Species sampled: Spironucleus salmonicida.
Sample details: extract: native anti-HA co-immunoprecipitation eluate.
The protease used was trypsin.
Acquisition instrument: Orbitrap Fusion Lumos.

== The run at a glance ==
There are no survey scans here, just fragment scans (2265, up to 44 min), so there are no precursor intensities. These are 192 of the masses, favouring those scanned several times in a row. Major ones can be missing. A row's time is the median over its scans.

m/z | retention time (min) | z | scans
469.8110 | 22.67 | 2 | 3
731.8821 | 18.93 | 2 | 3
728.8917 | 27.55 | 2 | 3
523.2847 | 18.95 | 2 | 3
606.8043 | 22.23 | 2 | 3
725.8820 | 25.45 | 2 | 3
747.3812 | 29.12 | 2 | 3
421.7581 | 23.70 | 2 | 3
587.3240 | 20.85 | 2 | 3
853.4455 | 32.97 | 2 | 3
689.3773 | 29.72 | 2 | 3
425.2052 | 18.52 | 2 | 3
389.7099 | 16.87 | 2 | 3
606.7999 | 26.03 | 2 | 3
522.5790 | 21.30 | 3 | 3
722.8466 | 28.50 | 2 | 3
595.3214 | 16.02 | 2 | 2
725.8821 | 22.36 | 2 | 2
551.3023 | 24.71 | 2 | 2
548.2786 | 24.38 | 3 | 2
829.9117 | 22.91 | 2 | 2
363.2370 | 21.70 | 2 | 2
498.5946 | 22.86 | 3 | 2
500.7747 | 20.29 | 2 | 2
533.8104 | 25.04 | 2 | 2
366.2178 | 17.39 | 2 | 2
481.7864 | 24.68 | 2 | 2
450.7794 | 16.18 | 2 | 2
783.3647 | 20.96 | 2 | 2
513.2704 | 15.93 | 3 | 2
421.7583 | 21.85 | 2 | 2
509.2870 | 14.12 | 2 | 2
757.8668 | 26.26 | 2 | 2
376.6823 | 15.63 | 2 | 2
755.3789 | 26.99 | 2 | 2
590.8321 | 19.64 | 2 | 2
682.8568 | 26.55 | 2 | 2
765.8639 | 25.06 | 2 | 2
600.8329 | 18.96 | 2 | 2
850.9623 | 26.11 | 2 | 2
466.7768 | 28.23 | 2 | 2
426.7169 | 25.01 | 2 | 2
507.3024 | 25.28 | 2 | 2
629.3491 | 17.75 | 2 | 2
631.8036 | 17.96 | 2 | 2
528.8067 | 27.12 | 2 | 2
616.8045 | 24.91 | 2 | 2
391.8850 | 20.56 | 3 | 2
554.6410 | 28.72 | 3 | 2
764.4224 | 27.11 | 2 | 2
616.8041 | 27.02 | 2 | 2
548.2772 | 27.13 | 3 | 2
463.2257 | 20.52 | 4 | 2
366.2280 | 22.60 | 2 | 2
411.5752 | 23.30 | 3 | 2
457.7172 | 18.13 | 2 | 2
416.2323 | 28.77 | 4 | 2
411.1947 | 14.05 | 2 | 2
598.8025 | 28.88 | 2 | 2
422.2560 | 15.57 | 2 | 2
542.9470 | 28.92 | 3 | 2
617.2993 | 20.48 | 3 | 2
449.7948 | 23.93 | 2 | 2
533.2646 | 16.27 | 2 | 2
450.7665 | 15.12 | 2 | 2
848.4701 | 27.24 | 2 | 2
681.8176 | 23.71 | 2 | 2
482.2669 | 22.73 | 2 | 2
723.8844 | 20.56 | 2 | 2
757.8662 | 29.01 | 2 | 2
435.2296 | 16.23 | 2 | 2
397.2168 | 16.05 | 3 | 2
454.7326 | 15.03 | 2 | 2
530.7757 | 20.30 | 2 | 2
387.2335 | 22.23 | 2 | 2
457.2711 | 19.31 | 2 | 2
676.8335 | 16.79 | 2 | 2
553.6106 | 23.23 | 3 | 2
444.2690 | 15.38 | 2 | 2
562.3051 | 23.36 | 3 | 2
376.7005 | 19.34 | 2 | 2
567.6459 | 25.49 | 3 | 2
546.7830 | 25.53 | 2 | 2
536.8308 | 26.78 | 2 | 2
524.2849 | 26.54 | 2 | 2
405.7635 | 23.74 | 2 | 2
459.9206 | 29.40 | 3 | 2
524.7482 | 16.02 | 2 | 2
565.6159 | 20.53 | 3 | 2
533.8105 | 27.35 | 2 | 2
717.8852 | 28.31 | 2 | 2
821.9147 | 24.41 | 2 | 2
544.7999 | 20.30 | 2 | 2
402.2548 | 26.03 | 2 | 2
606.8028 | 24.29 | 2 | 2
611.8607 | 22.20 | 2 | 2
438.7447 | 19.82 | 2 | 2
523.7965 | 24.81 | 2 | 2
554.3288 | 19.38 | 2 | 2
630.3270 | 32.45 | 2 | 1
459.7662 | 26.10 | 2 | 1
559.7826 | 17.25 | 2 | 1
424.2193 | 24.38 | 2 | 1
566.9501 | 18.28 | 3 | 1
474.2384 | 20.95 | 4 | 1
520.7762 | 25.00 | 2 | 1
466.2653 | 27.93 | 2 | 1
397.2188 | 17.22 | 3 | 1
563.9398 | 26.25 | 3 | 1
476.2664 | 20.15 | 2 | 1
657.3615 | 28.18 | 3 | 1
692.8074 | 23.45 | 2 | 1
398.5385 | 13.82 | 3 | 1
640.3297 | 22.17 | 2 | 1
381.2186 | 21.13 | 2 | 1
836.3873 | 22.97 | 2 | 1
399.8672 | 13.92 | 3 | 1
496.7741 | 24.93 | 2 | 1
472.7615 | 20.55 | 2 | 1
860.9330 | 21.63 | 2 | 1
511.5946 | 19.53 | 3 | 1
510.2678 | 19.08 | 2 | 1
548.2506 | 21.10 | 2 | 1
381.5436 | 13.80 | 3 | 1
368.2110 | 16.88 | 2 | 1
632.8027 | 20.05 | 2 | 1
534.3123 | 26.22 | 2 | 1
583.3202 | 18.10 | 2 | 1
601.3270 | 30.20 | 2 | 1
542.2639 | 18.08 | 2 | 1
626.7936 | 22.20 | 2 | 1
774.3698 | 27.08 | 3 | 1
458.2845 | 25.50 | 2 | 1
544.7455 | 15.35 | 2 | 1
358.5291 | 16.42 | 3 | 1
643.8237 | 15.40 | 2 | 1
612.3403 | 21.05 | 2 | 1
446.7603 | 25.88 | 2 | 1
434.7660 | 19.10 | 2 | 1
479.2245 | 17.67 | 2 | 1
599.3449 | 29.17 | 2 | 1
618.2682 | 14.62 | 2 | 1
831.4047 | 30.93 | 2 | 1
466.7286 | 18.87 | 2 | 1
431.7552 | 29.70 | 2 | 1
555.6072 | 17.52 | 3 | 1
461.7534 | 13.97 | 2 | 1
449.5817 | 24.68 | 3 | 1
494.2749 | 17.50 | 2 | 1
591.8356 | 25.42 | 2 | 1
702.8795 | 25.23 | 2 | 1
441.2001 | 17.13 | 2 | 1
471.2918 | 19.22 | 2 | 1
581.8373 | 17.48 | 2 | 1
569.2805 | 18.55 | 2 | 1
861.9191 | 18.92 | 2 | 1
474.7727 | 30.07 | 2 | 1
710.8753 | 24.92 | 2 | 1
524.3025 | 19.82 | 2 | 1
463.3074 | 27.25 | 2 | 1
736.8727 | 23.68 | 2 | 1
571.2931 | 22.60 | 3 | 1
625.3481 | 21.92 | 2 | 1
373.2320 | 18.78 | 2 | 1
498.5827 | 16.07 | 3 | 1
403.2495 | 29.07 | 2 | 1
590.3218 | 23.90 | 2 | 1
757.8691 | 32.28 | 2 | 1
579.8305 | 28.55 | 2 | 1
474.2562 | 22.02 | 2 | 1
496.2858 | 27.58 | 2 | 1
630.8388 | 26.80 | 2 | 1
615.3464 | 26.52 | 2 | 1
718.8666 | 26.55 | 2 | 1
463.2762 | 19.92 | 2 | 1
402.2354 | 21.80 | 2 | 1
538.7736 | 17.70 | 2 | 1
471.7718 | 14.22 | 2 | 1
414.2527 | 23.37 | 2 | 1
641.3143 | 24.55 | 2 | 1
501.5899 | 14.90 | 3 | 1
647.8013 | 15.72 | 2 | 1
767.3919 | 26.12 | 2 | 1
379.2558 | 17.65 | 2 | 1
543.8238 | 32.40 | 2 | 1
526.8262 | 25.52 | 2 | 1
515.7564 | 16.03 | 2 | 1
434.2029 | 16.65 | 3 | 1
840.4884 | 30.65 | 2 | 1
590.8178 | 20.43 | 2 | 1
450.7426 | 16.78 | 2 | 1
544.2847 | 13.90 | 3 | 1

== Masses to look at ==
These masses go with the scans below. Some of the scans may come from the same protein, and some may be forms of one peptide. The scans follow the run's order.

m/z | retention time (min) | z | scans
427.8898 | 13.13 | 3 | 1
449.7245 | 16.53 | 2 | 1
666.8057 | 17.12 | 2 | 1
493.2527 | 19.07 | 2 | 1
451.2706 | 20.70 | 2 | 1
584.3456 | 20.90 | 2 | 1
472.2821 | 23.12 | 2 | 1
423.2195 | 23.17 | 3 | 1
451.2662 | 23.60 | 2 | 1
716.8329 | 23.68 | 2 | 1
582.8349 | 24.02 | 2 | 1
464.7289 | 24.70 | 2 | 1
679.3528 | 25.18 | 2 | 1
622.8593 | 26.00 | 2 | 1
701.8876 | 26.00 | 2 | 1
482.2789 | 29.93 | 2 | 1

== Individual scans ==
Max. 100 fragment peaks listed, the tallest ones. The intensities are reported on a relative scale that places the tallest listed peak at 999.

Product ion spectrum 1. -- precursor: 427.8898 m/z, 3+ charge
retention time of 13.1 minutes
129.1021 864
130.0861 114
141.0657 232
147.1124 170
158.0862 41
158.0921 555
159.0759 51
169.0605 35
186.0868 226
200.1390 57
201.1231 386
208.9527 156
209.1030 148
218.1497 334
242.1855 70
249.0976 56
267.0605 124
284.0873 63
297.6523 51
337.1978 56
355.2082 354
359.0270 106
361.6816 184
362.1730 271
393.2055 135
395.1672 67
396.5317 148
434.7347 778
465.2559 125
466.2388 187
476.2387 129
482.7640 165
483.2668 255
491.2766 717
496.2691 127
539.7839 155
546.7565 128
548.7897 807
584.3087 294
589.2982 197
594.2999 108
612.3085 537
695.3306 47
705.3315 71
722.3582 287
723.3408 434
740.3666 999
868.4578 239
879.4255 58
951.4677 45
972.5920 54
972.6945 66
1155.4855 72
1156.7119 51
Rank 1: NADLKQEQHAK, probability 99%
Source protein: Translational activator GCN1 (SS50377_20104, A0A9P8LYQ7)
Peak assignments: 129.1021 y1-H2O | 130.0861 y1-NH3 | 147.1124 y1 | 158.0921 a2 | 169.0605 b2-NH3 | 186.0868 b2 | 200.1390 y2-H2O | 201.1231 y2-NH3 | 209.1030 internal HA | 218.1497 y2 | 242.1855 internal LK | 284.0873 b3-NH3 | 297.6523 y5-H2O^2 | 337.1978 y3-H2O | 355.2082 y3 | 361.6816 y6-H2O^2 | 362.1730 y6-NH3^2 | 395.1672 internal EQH | 434.7347 y7^2 | 465.2559 y4-H2O | 466.2388 y4-NH3 | 482.7640 y8-NH3^2 | 483.2668 y4 | 491.2766 y8^2 | 539.7839 y9-H2O^2 | 548.7897 y9^2 | 584.3087 y10^2 | 594.2999 y5-H2O | 612.3085 y5 | 722.3582 y6-H2O | 723.3408 y6-NH3 | 740.3666 y6 | 868.4578 y7

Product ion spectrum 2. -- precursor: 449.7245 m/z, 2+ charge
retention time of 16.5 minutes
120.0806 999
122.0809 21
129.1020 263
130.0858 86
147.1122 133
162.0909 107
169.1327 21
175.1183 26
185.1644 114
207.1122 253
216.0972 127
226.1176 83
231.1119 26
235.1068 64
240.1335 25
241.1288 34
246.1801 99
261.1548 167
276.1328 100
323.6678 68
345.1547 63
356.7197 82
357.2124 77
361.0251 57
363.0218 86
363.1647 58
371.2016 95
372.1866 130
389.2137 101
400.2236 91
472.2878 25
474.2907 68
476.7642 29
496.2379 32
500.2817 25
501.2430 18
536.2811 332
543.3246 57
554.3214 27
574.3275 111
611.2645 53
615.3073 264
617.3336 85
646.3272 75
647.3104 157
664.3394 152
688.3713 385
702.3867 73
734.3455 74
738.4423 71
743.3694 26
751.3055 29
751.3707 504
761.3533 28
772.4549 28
Rank 1: FSQFQNK, probability 99%
Source protein: Translational activator GCN1 (SS50377_20104, A0A9P8LYQ7)
Peak assignments: 120.0806 F immonium | 129.1020 y1-H2O | 130.0858 y1-NH3 | 147.1122 y1 | 207.1122 a2 | 216.0972 internal SQ | 235.1068 b2 | 261.1548 y2 | 276.1328 internal QF | 345.1547 b3-H2O | 363.1647 b3 | 371.2016 y3-H2O | 372.1866 y3-NH3 | 389.2137 y3 | 536.2811 y4 | 647.3104 y5-NH3 | 664.3394 y5 | 734.3455 y6-NH3 | 751.3707 y6

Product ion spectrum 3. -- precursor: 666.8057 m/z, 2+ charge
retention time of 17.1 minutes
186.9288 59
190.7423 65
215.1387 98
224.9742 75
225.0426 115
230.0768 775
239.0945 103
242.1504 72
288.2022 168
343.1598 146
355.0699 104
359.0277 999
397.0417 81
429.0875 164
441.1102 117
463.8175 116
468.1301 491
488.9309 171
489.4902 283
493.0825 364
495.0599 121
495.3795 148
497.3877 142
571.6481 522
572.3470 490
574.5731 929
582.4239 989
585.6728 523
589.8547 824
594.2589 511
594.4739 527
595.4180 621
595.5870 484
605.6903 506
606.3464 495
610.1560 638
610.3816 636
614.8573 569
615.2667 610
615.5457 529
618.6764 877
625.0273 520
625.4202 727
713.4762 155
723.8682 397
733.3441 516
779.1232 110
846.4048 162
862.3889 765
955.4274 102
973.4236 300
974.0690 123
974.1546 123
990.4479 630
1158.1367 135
Rank 1: DNLQESNDEIR, probability 99%
Source protein: Translational activator GCN1 (SS50377_20104, A0A9P8LYQ7)
Peak assignments: 230.0768 b2 | 288.2022 y2 | 343.1598 b3 | 733.3441 y6 | 862.3889 y7 | 973.4236 y8-NH3 | 990.4479 y8

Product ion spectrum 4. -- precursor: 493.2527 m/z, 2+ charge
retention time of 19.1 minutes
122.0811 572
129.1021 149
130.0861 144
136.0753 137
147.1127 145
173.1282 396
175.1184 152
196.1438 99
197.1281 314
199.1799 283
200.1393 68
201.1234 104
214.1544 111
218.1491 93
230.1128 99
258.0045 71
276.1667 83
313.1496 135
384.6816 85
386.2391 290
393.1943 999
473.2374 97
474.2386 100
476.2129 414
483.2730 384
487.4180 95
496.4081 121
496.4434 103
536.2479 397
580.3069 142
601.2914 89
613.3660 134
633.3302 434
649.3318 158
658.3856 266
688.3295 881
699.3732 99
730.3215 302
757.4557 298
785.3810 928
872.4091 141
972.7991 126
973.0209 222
Rank 1: LSPSQYYK, probability 99%
Source protein: Uncharacterized protein (SS50377_13075, V6M168)
Peak assignments: 129.1021 y1-H2O | 130.0861 y1-NH3 | 136.0753 Y immonium | 147.1127 y1 | 173.1282 a2 | 201.1234 b2 | 313.1496 internal PSQ | 384.6816 y6-NH3^2 | 393.1943 y6^2 | 473.2374 y3 | 476.2129 internal PSQY | 601.2914 y4 | 688.3295 y5 | 785.3810 y6 | 872.4091 y7

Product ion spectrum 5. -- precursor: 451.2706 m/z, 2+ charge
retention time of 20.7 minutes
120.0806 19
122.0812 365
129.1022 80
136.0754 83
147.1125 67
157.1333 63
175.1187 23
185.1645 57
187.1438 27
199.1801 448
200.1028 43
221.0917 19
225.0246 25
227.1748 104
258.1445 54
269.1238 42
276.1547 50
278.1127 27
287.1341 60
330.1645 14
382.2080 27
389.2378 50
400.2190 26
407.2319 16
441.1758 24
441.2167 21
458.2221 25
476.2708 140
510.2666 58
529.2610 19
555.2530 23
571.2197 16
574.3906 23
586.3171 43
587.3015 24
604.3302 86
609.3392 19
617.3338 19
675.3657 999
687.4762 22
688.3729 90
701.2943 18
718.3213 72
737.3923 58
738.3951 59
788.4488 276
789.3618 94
Rank 1: LLAQSLEK, probability 99%
Source protein: Uncharacterized protein (SS50377_13075, V6M168)
Peak assignments: 129.1022 y1-H2O | 147.1125 y1 | 199.1801 a2 | 200.1028 internal AQ | 227.1748 b2 | 258.1445 y2-H2O | 269.1238 internal AQS-H2O | 276.1547 y2 | 287.1341 internal AQS | 330.1645 internal SLE | 389.2378 y3 | 400.2190 internal LAQS | 458.2221 internal QSLE | 476.2708 y4 | 586.3171 y5-H2O | 587.3015 y5-NH3 | 604.3302 y5 | 675.3657 y6 | 738.3951 b7-NH3 | 788.4488 y7

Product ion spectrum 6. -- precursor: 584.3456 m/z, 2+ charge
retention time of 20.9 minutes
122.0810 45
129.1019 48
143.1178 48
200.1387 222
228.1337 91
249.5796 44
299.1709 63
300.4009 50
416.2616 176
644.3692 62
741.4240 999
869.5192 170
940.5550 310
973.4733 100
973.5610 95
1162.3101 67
Rank 1: NIAKPLDLQR, probability 99%
Source protein: Translational activator GCN1 (SS50377_20104, A0A9P8LYQ7)
Peak assignments: 200.1387 a2 | 228.1337 b2 | 299.1709 b3 | 416.2616 y3 | 644.3692 y5 | 741.4240 y6 | 869.5192 y7 | 940.5550 y8

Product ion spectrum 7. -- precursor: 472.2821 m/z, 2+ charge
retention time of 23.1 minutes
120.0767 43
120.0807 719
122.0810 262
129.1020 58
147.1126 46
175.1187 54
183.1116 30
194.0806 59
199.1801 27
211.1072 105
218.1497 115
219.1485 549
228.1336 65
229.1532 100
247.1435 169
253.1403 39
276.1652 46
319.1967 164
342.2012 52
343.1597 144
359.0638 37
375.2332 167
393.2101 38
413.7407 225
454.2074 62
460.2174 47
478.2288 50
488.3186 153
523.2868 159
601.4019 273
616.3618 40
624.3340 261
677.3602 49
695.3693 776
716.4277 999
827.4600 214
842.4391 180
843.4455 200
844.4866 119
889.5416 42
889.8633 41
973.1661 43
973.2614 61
Rank 1: VQDLLVTR, probability 99%
Source protein: Uncharacterized protein (SS50377_13075, V6M168)
Peak assignments: 175.1187 y1 | 211.1072 b2-NH3 | 228.1336 b2 | 276.1652 y2 | 342.2012 internal DLL | 343.1597 b3 | 375.2332 y3 | 413.7407 y7-H2O^2 | 488.3186 y4 | 601.4019 y5 | 716.4277 y6 | 827.4600 y7-NH3 | 844.4866 y7
Apparently also in the isolation window: VFATGFTAK, charge 2, m/z 471.26; its peaks: 147.1126 y1 | 218.1497 y2 | 247.1435 b2 | 319.1967 y3 | 523.2868 y5 | 624.3340 y6 | 695.3693 y7 | 842.4391 y8

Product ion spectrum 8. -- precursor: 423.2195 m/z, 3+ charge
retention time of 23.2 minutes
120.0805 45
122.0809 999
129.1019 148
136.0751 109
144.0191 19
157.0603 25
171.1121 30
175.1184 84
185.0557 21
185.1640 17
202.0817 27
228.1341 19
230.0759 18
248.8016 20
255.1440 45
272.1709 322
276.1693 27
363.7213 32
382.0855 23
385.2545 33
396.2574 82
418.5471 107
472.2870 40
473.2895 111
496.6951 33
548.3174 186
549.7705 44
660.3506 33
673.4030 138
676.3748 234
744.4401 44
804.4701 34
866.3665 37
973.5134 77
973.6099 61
Rank 1: SNDFKQYIPR, probability 99%
Source protein: Translational activator GCN1 (SS50377_20104, A0A9P8LYQ7)
Peak assignments: 120.0805 F immonium | 136.0751 Y immonium | 175.1184 y1 | 185.0557 b2-NH3 | 202.0817 b2 | 255.1440 y2-NH3 | 272.1709 y2 | 385.2545 y3 | 548.3174 y4 | 676.3748 y5 | 804.4701 y6 | 866.3665 b7-NH3

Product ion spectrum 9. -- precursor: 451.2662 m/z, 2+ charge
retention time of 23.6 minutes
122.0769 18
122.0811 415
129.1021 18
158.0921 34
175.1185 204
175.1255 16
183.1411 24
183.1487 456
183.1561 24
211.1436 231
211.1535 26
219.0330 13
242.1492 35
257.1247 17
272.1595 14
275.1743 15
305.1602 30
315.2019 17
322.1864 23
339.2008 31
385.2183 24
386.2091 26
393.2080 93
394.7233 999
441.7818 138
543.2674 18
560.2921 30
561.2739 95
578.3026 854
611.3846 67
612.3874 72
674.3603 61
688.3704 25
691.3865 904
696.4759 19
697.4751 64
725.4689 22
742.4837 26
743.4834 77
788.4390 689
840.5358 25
Rank 1: IPLQQFR, probability 99%
Source protein: Translational activator GCN1 (SS50377_20104, A0A9P8LYQ7)
Peak assignments: 158.0921 y1-NH3 | 175.1185 y1 | 183.1487 a2 | 211.1436 b2 | 242.1492 internal LQ | 257.1247 internal QQ | 305.1602 y2-NH3 | 322.1864 y2 | 339.2008 internal PLQ | 386.2091 y6-NH3^2 | 394.7233 y6^2 | 560.2921 y4-H2O | 561.2739 y4-NH3 | 578.3026 y4 | 674.3603 y5-NH3 | 691.3865 y5 | 788.4390 y6

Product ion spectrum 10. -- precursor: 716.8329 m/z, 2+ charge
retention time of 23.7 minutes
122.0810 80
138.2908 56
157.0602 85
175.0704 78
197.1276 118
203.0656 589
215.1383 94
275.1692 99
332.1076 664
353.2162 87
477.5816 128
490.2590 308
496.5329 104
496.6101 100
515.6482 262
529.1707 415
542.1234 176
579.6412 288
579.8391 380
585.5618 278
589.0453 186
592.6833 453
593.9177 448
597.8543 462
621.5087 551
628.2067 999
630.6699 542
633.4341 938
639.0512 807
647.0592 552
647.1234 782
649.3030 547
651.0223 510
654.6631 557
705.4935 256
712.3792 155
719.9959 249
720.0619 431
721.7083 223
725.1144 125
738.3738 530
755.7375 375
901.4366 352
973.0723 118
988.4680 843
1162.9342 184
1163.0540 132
Rank 1: SDEISYFTSQQK, probability 99%
Source protein: Uncharacterized protein (SS50377_13075, V6M168)
Peak assignments: 175.0704 a2 | 203.0656 b2 | 275.1692 y2 | 332.1076 b3 | 490.2590 y4 | 738.3738 y6 | 901.4366 y7 | 988.4680 y8

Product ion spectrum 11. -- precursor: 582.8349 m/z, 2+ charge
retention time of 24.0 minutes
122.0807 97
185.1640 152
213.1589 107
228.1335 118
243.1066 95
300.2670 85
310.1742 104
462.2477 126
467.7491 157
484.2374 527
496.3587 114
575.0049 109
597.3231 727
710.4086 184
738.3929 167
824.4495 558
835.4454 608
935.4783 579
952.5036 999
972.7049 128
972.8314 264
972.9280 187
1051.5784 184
Rank 1: IVQNIISSYK, probability 99%
Source protein: Translational activator GCN1 (SS50377_20104, A0A9P8LYQ7)
Peak assignments: 185.1640 a2 | 213.1589 b2 | 228.1335 internal VQ | 243.1066 internal QN | 310.1742 y2 | 467.7491 y8-H2O^2 | 484.2374 y4 | 597.3231 y5 | 710.4086 y6 | 824.4495 y7 | 935.4783 y8-NH3 | 952.5036 y8 | 1051.5784 y9

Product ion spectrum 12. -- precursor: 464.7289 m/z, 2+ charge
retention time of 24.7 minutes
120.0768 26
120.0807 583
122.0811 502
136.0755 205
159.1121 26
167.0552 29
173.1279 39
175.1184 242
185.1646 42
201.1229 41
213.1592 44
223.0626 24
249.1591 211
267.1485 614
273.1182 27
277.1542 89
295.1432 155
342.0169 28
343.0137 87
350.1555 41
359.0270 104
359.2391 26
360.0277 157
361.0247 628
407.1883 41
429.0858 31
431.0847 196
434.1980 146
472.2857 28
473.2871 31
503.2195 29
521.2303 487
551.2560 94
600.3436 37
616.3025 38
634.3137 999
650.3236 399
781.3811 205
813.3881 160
Rank 1: FFLSSGDR, probability 99%
Source protein: Translational activator GCN1 (SS50377_20104, A0A9P8LYQ7)
Peak assignments: 120.0807 F immonium | 173.1279 internal LS-CO | 175.1184 y1 | 201.1229 internal LS | 267.1485 a2 | 273.1182 y2-NH3 | 295.1432 b2 | 434.1980 y4 | 503.2195 y5-H2O | 521.2303 y5 | 616.3025 y6-H2O | 634.3137 y6 | 781.3811 y7

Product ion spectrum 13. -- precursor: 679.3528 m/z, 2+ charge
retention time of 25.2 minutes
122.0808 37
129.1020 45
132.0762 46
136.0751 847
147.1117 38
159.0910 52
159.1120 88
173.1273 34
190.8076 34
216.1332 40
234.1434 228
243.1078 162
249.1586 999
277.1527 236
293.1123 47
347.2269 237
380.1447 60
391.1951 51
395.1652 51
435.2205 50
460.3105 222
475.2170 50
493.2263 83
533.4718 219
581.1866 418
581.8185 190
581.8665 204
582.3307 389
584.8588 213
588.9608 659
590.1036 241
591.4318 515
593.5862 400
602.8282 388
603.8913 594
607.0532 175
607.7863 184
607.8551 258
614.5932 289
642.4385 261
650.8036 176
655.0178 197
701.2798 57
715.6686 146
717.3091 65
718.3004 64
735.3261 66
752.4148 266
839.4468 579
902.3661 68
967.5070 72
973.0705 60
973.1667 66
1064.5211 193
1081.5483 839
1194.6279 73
Rank 1: YLNQSYEILSK, probability 99%
Source protein: Translational activator GCN1 (SS50377_20104, A0A9P8LYQ7)
Peak assignments: 129.1020 y1-H2O | 136.0751 Y immonium | 147.1117 y1 | 216.1332 y2-H2O | 234.1434 y2 | 249.1586 a2 | 277.1527 b2 | 347.2269 y3 | 380.1447 internal SYE | 391.1951 b3 | 460.3105 y4 | 493.2263 internal SYEI | 752.4148 y6 | 839.4468 y7 | 967.5070 y8 | 1064.5211 y9-NH3 | 1081.5483 y9 | 1194.6279 y10

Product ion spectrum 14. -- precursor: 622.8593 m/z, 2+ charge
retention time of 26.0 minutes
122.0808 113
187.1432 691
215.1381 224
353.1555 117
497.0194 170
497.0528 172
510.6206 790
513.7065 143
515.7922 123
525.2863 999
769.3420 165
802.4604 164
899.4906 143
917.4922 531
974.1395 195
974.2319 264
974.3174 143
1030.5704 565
Rank 1: TLLDIDDKLAK, probability 90%
Source protein: Translational activator GCN1 (SS50377_20104, A0A9P8LYQ7)
Peak assignments: 187.1432 a2 | 215.1381 b2 | 515.7922 y9^2 | 802.4604 y7 | 899.4906 y8-H2O | 917.4922 y8 | 1030.5704 y9

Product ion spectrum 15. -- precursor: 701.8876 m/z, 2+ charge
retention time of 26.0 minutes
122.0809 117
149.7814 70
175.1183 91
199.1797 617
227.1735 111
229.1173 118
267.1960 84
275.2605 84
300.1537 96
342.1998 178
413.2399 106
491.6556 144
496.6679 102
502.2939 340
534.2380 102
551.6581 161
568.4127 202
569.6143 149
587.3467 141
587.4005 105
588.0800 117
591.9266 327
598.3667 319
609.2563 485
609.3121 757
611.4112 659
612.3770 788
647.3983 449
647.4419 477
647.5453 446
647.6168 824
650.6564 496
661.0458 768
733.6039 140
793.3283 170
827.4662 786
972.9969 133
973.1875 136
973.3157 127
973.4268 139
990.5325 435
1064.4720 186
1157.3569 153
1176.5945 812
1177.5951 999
Rank 1: IIDAYSQPLLNR, probability 99%
Source protein: Translational activator GCN1 (SS50377_20104, A0A9P8LYQ7)
Peak assignments: 175.1183 y1 | 199.1797 a2 | 227.1735 b2 | 300.1537 internal IDA | 342.1998 b3 | 413.2399 b4 | 612.3770 y5 | 827.4662 y7 | 990.5325 y8 | 1176.5945 y10 | 1177.5951 y10 13C

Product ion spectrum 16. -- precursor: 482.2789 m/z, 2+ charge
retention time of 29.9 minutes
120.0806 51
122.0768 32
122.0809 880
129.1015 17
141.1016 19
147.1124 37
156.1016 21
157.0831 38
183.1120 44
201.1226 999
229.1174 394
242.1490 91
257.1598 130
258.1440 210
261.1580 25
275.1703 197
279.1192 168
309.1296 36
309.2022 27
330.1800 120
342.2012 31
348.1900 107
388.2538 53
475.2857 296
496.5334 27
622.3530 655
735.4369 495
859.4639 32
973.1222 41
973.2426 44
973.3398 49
Rank 1: DLLFSIQK, probability 99%
Source protein: Translational activator GCN1 (SS50377_20104, A0A9P8LYQ7)
Peak assignments: 120.0806 F immonium | 129.1015 y1-H2O | 147.1124 y1 | 201.1226 a2 | 229.1174 b2 | 242.1490 internal IQ | 257.1598 y2-H2O | 258.1440 y2-NH3 | 261.1580 internal LF | 275.1703 y2 | 330.1800 internal LFS-H2O | 342.2012 b3 | 348.1900 internal LFS | 388.2538 y3 | 475.2857 y4 | 622.3530 y5 | 735.4369 y6

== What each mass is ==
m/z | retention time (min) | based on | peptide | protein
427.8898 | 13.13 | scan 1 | NADLKQEQHAK | Translational activator GCN1 (A0A9P8LYQ7)
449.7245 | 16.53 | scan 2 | FSQFQNK | Translational activator GCN1 (A0A9P8LYQ7)
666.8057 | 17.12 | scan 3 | DNLQESNDEIR | Translational activator GCN1 (A0A9P8LYQ7)
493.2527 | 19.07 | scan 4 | LSPSQYYK | Uncharacterized protein (V6M168)
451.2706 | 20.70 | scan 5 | LLAQSLEK | Uncharacterized protein (V6M168)
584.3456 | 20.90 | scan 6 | NIAKPLDLQR | Translational activator GCN1 (A0A9P8LYQ7)
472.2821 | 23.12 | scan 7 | VQDLLVTR | Uncharacterized protein (V6M168)
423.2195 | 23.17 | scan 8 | SNDFKQYIPR | Translational activator GCN1 (A0A9P8LYQ7)
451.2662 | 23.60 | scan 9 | IPLQQFR | Translational activator GCN1 (A0A9P8LYQ7)
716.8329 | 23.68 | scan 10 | SDEISYFTSQQK | Uncharacterized protein (V6M168)
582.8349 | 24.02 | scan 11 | IVQNIISSYK | Translational activator GCN1 (A0A9P8LYQ7)
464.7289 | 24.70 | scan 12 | FFLSSGDR | Translational activator GCN1 (A0A9P8LYQ7)
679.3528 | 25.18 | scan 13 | YLNQSYEILSK | Translational activator GCN1 (A0A9P8LYQ7)
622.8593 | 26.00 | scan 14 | TLLDIDDKLAK | Translational activator GCN1 (A0A9P8LYQ7)
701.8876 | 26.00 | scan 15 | IIDAYSQPLLNR | Translational activator GCN1 (A0A9P8LYQ7)
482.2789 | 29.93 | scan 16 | DLLFSIQK | Translational activator GCN1 (A0A9P8LYQ7)

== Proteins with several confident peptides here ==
- Scans 1, 2, 3, 6, 8, 9, 11, 12, 13, 14, 15 and 16: 12 peptides of Translational activator GCN1 (SS50377_20104, A0A9P8LYQ7). These scans cover residues 208-215, 319-325, 537-547, 734-744, 772-781, 846-853, 1172-1182, 1375-1381, 1433-1444, 1512-1521, 1528-1538 and 1566-1575 of its 2677 residues.
- Scans 4, 5, 7 and 10: 4 peptides of Uncharacterized protein (SS50377_13075, V6M168). These scans cover residues 825-832, 1543-1550 and 2163-2182 of its 2321 residues.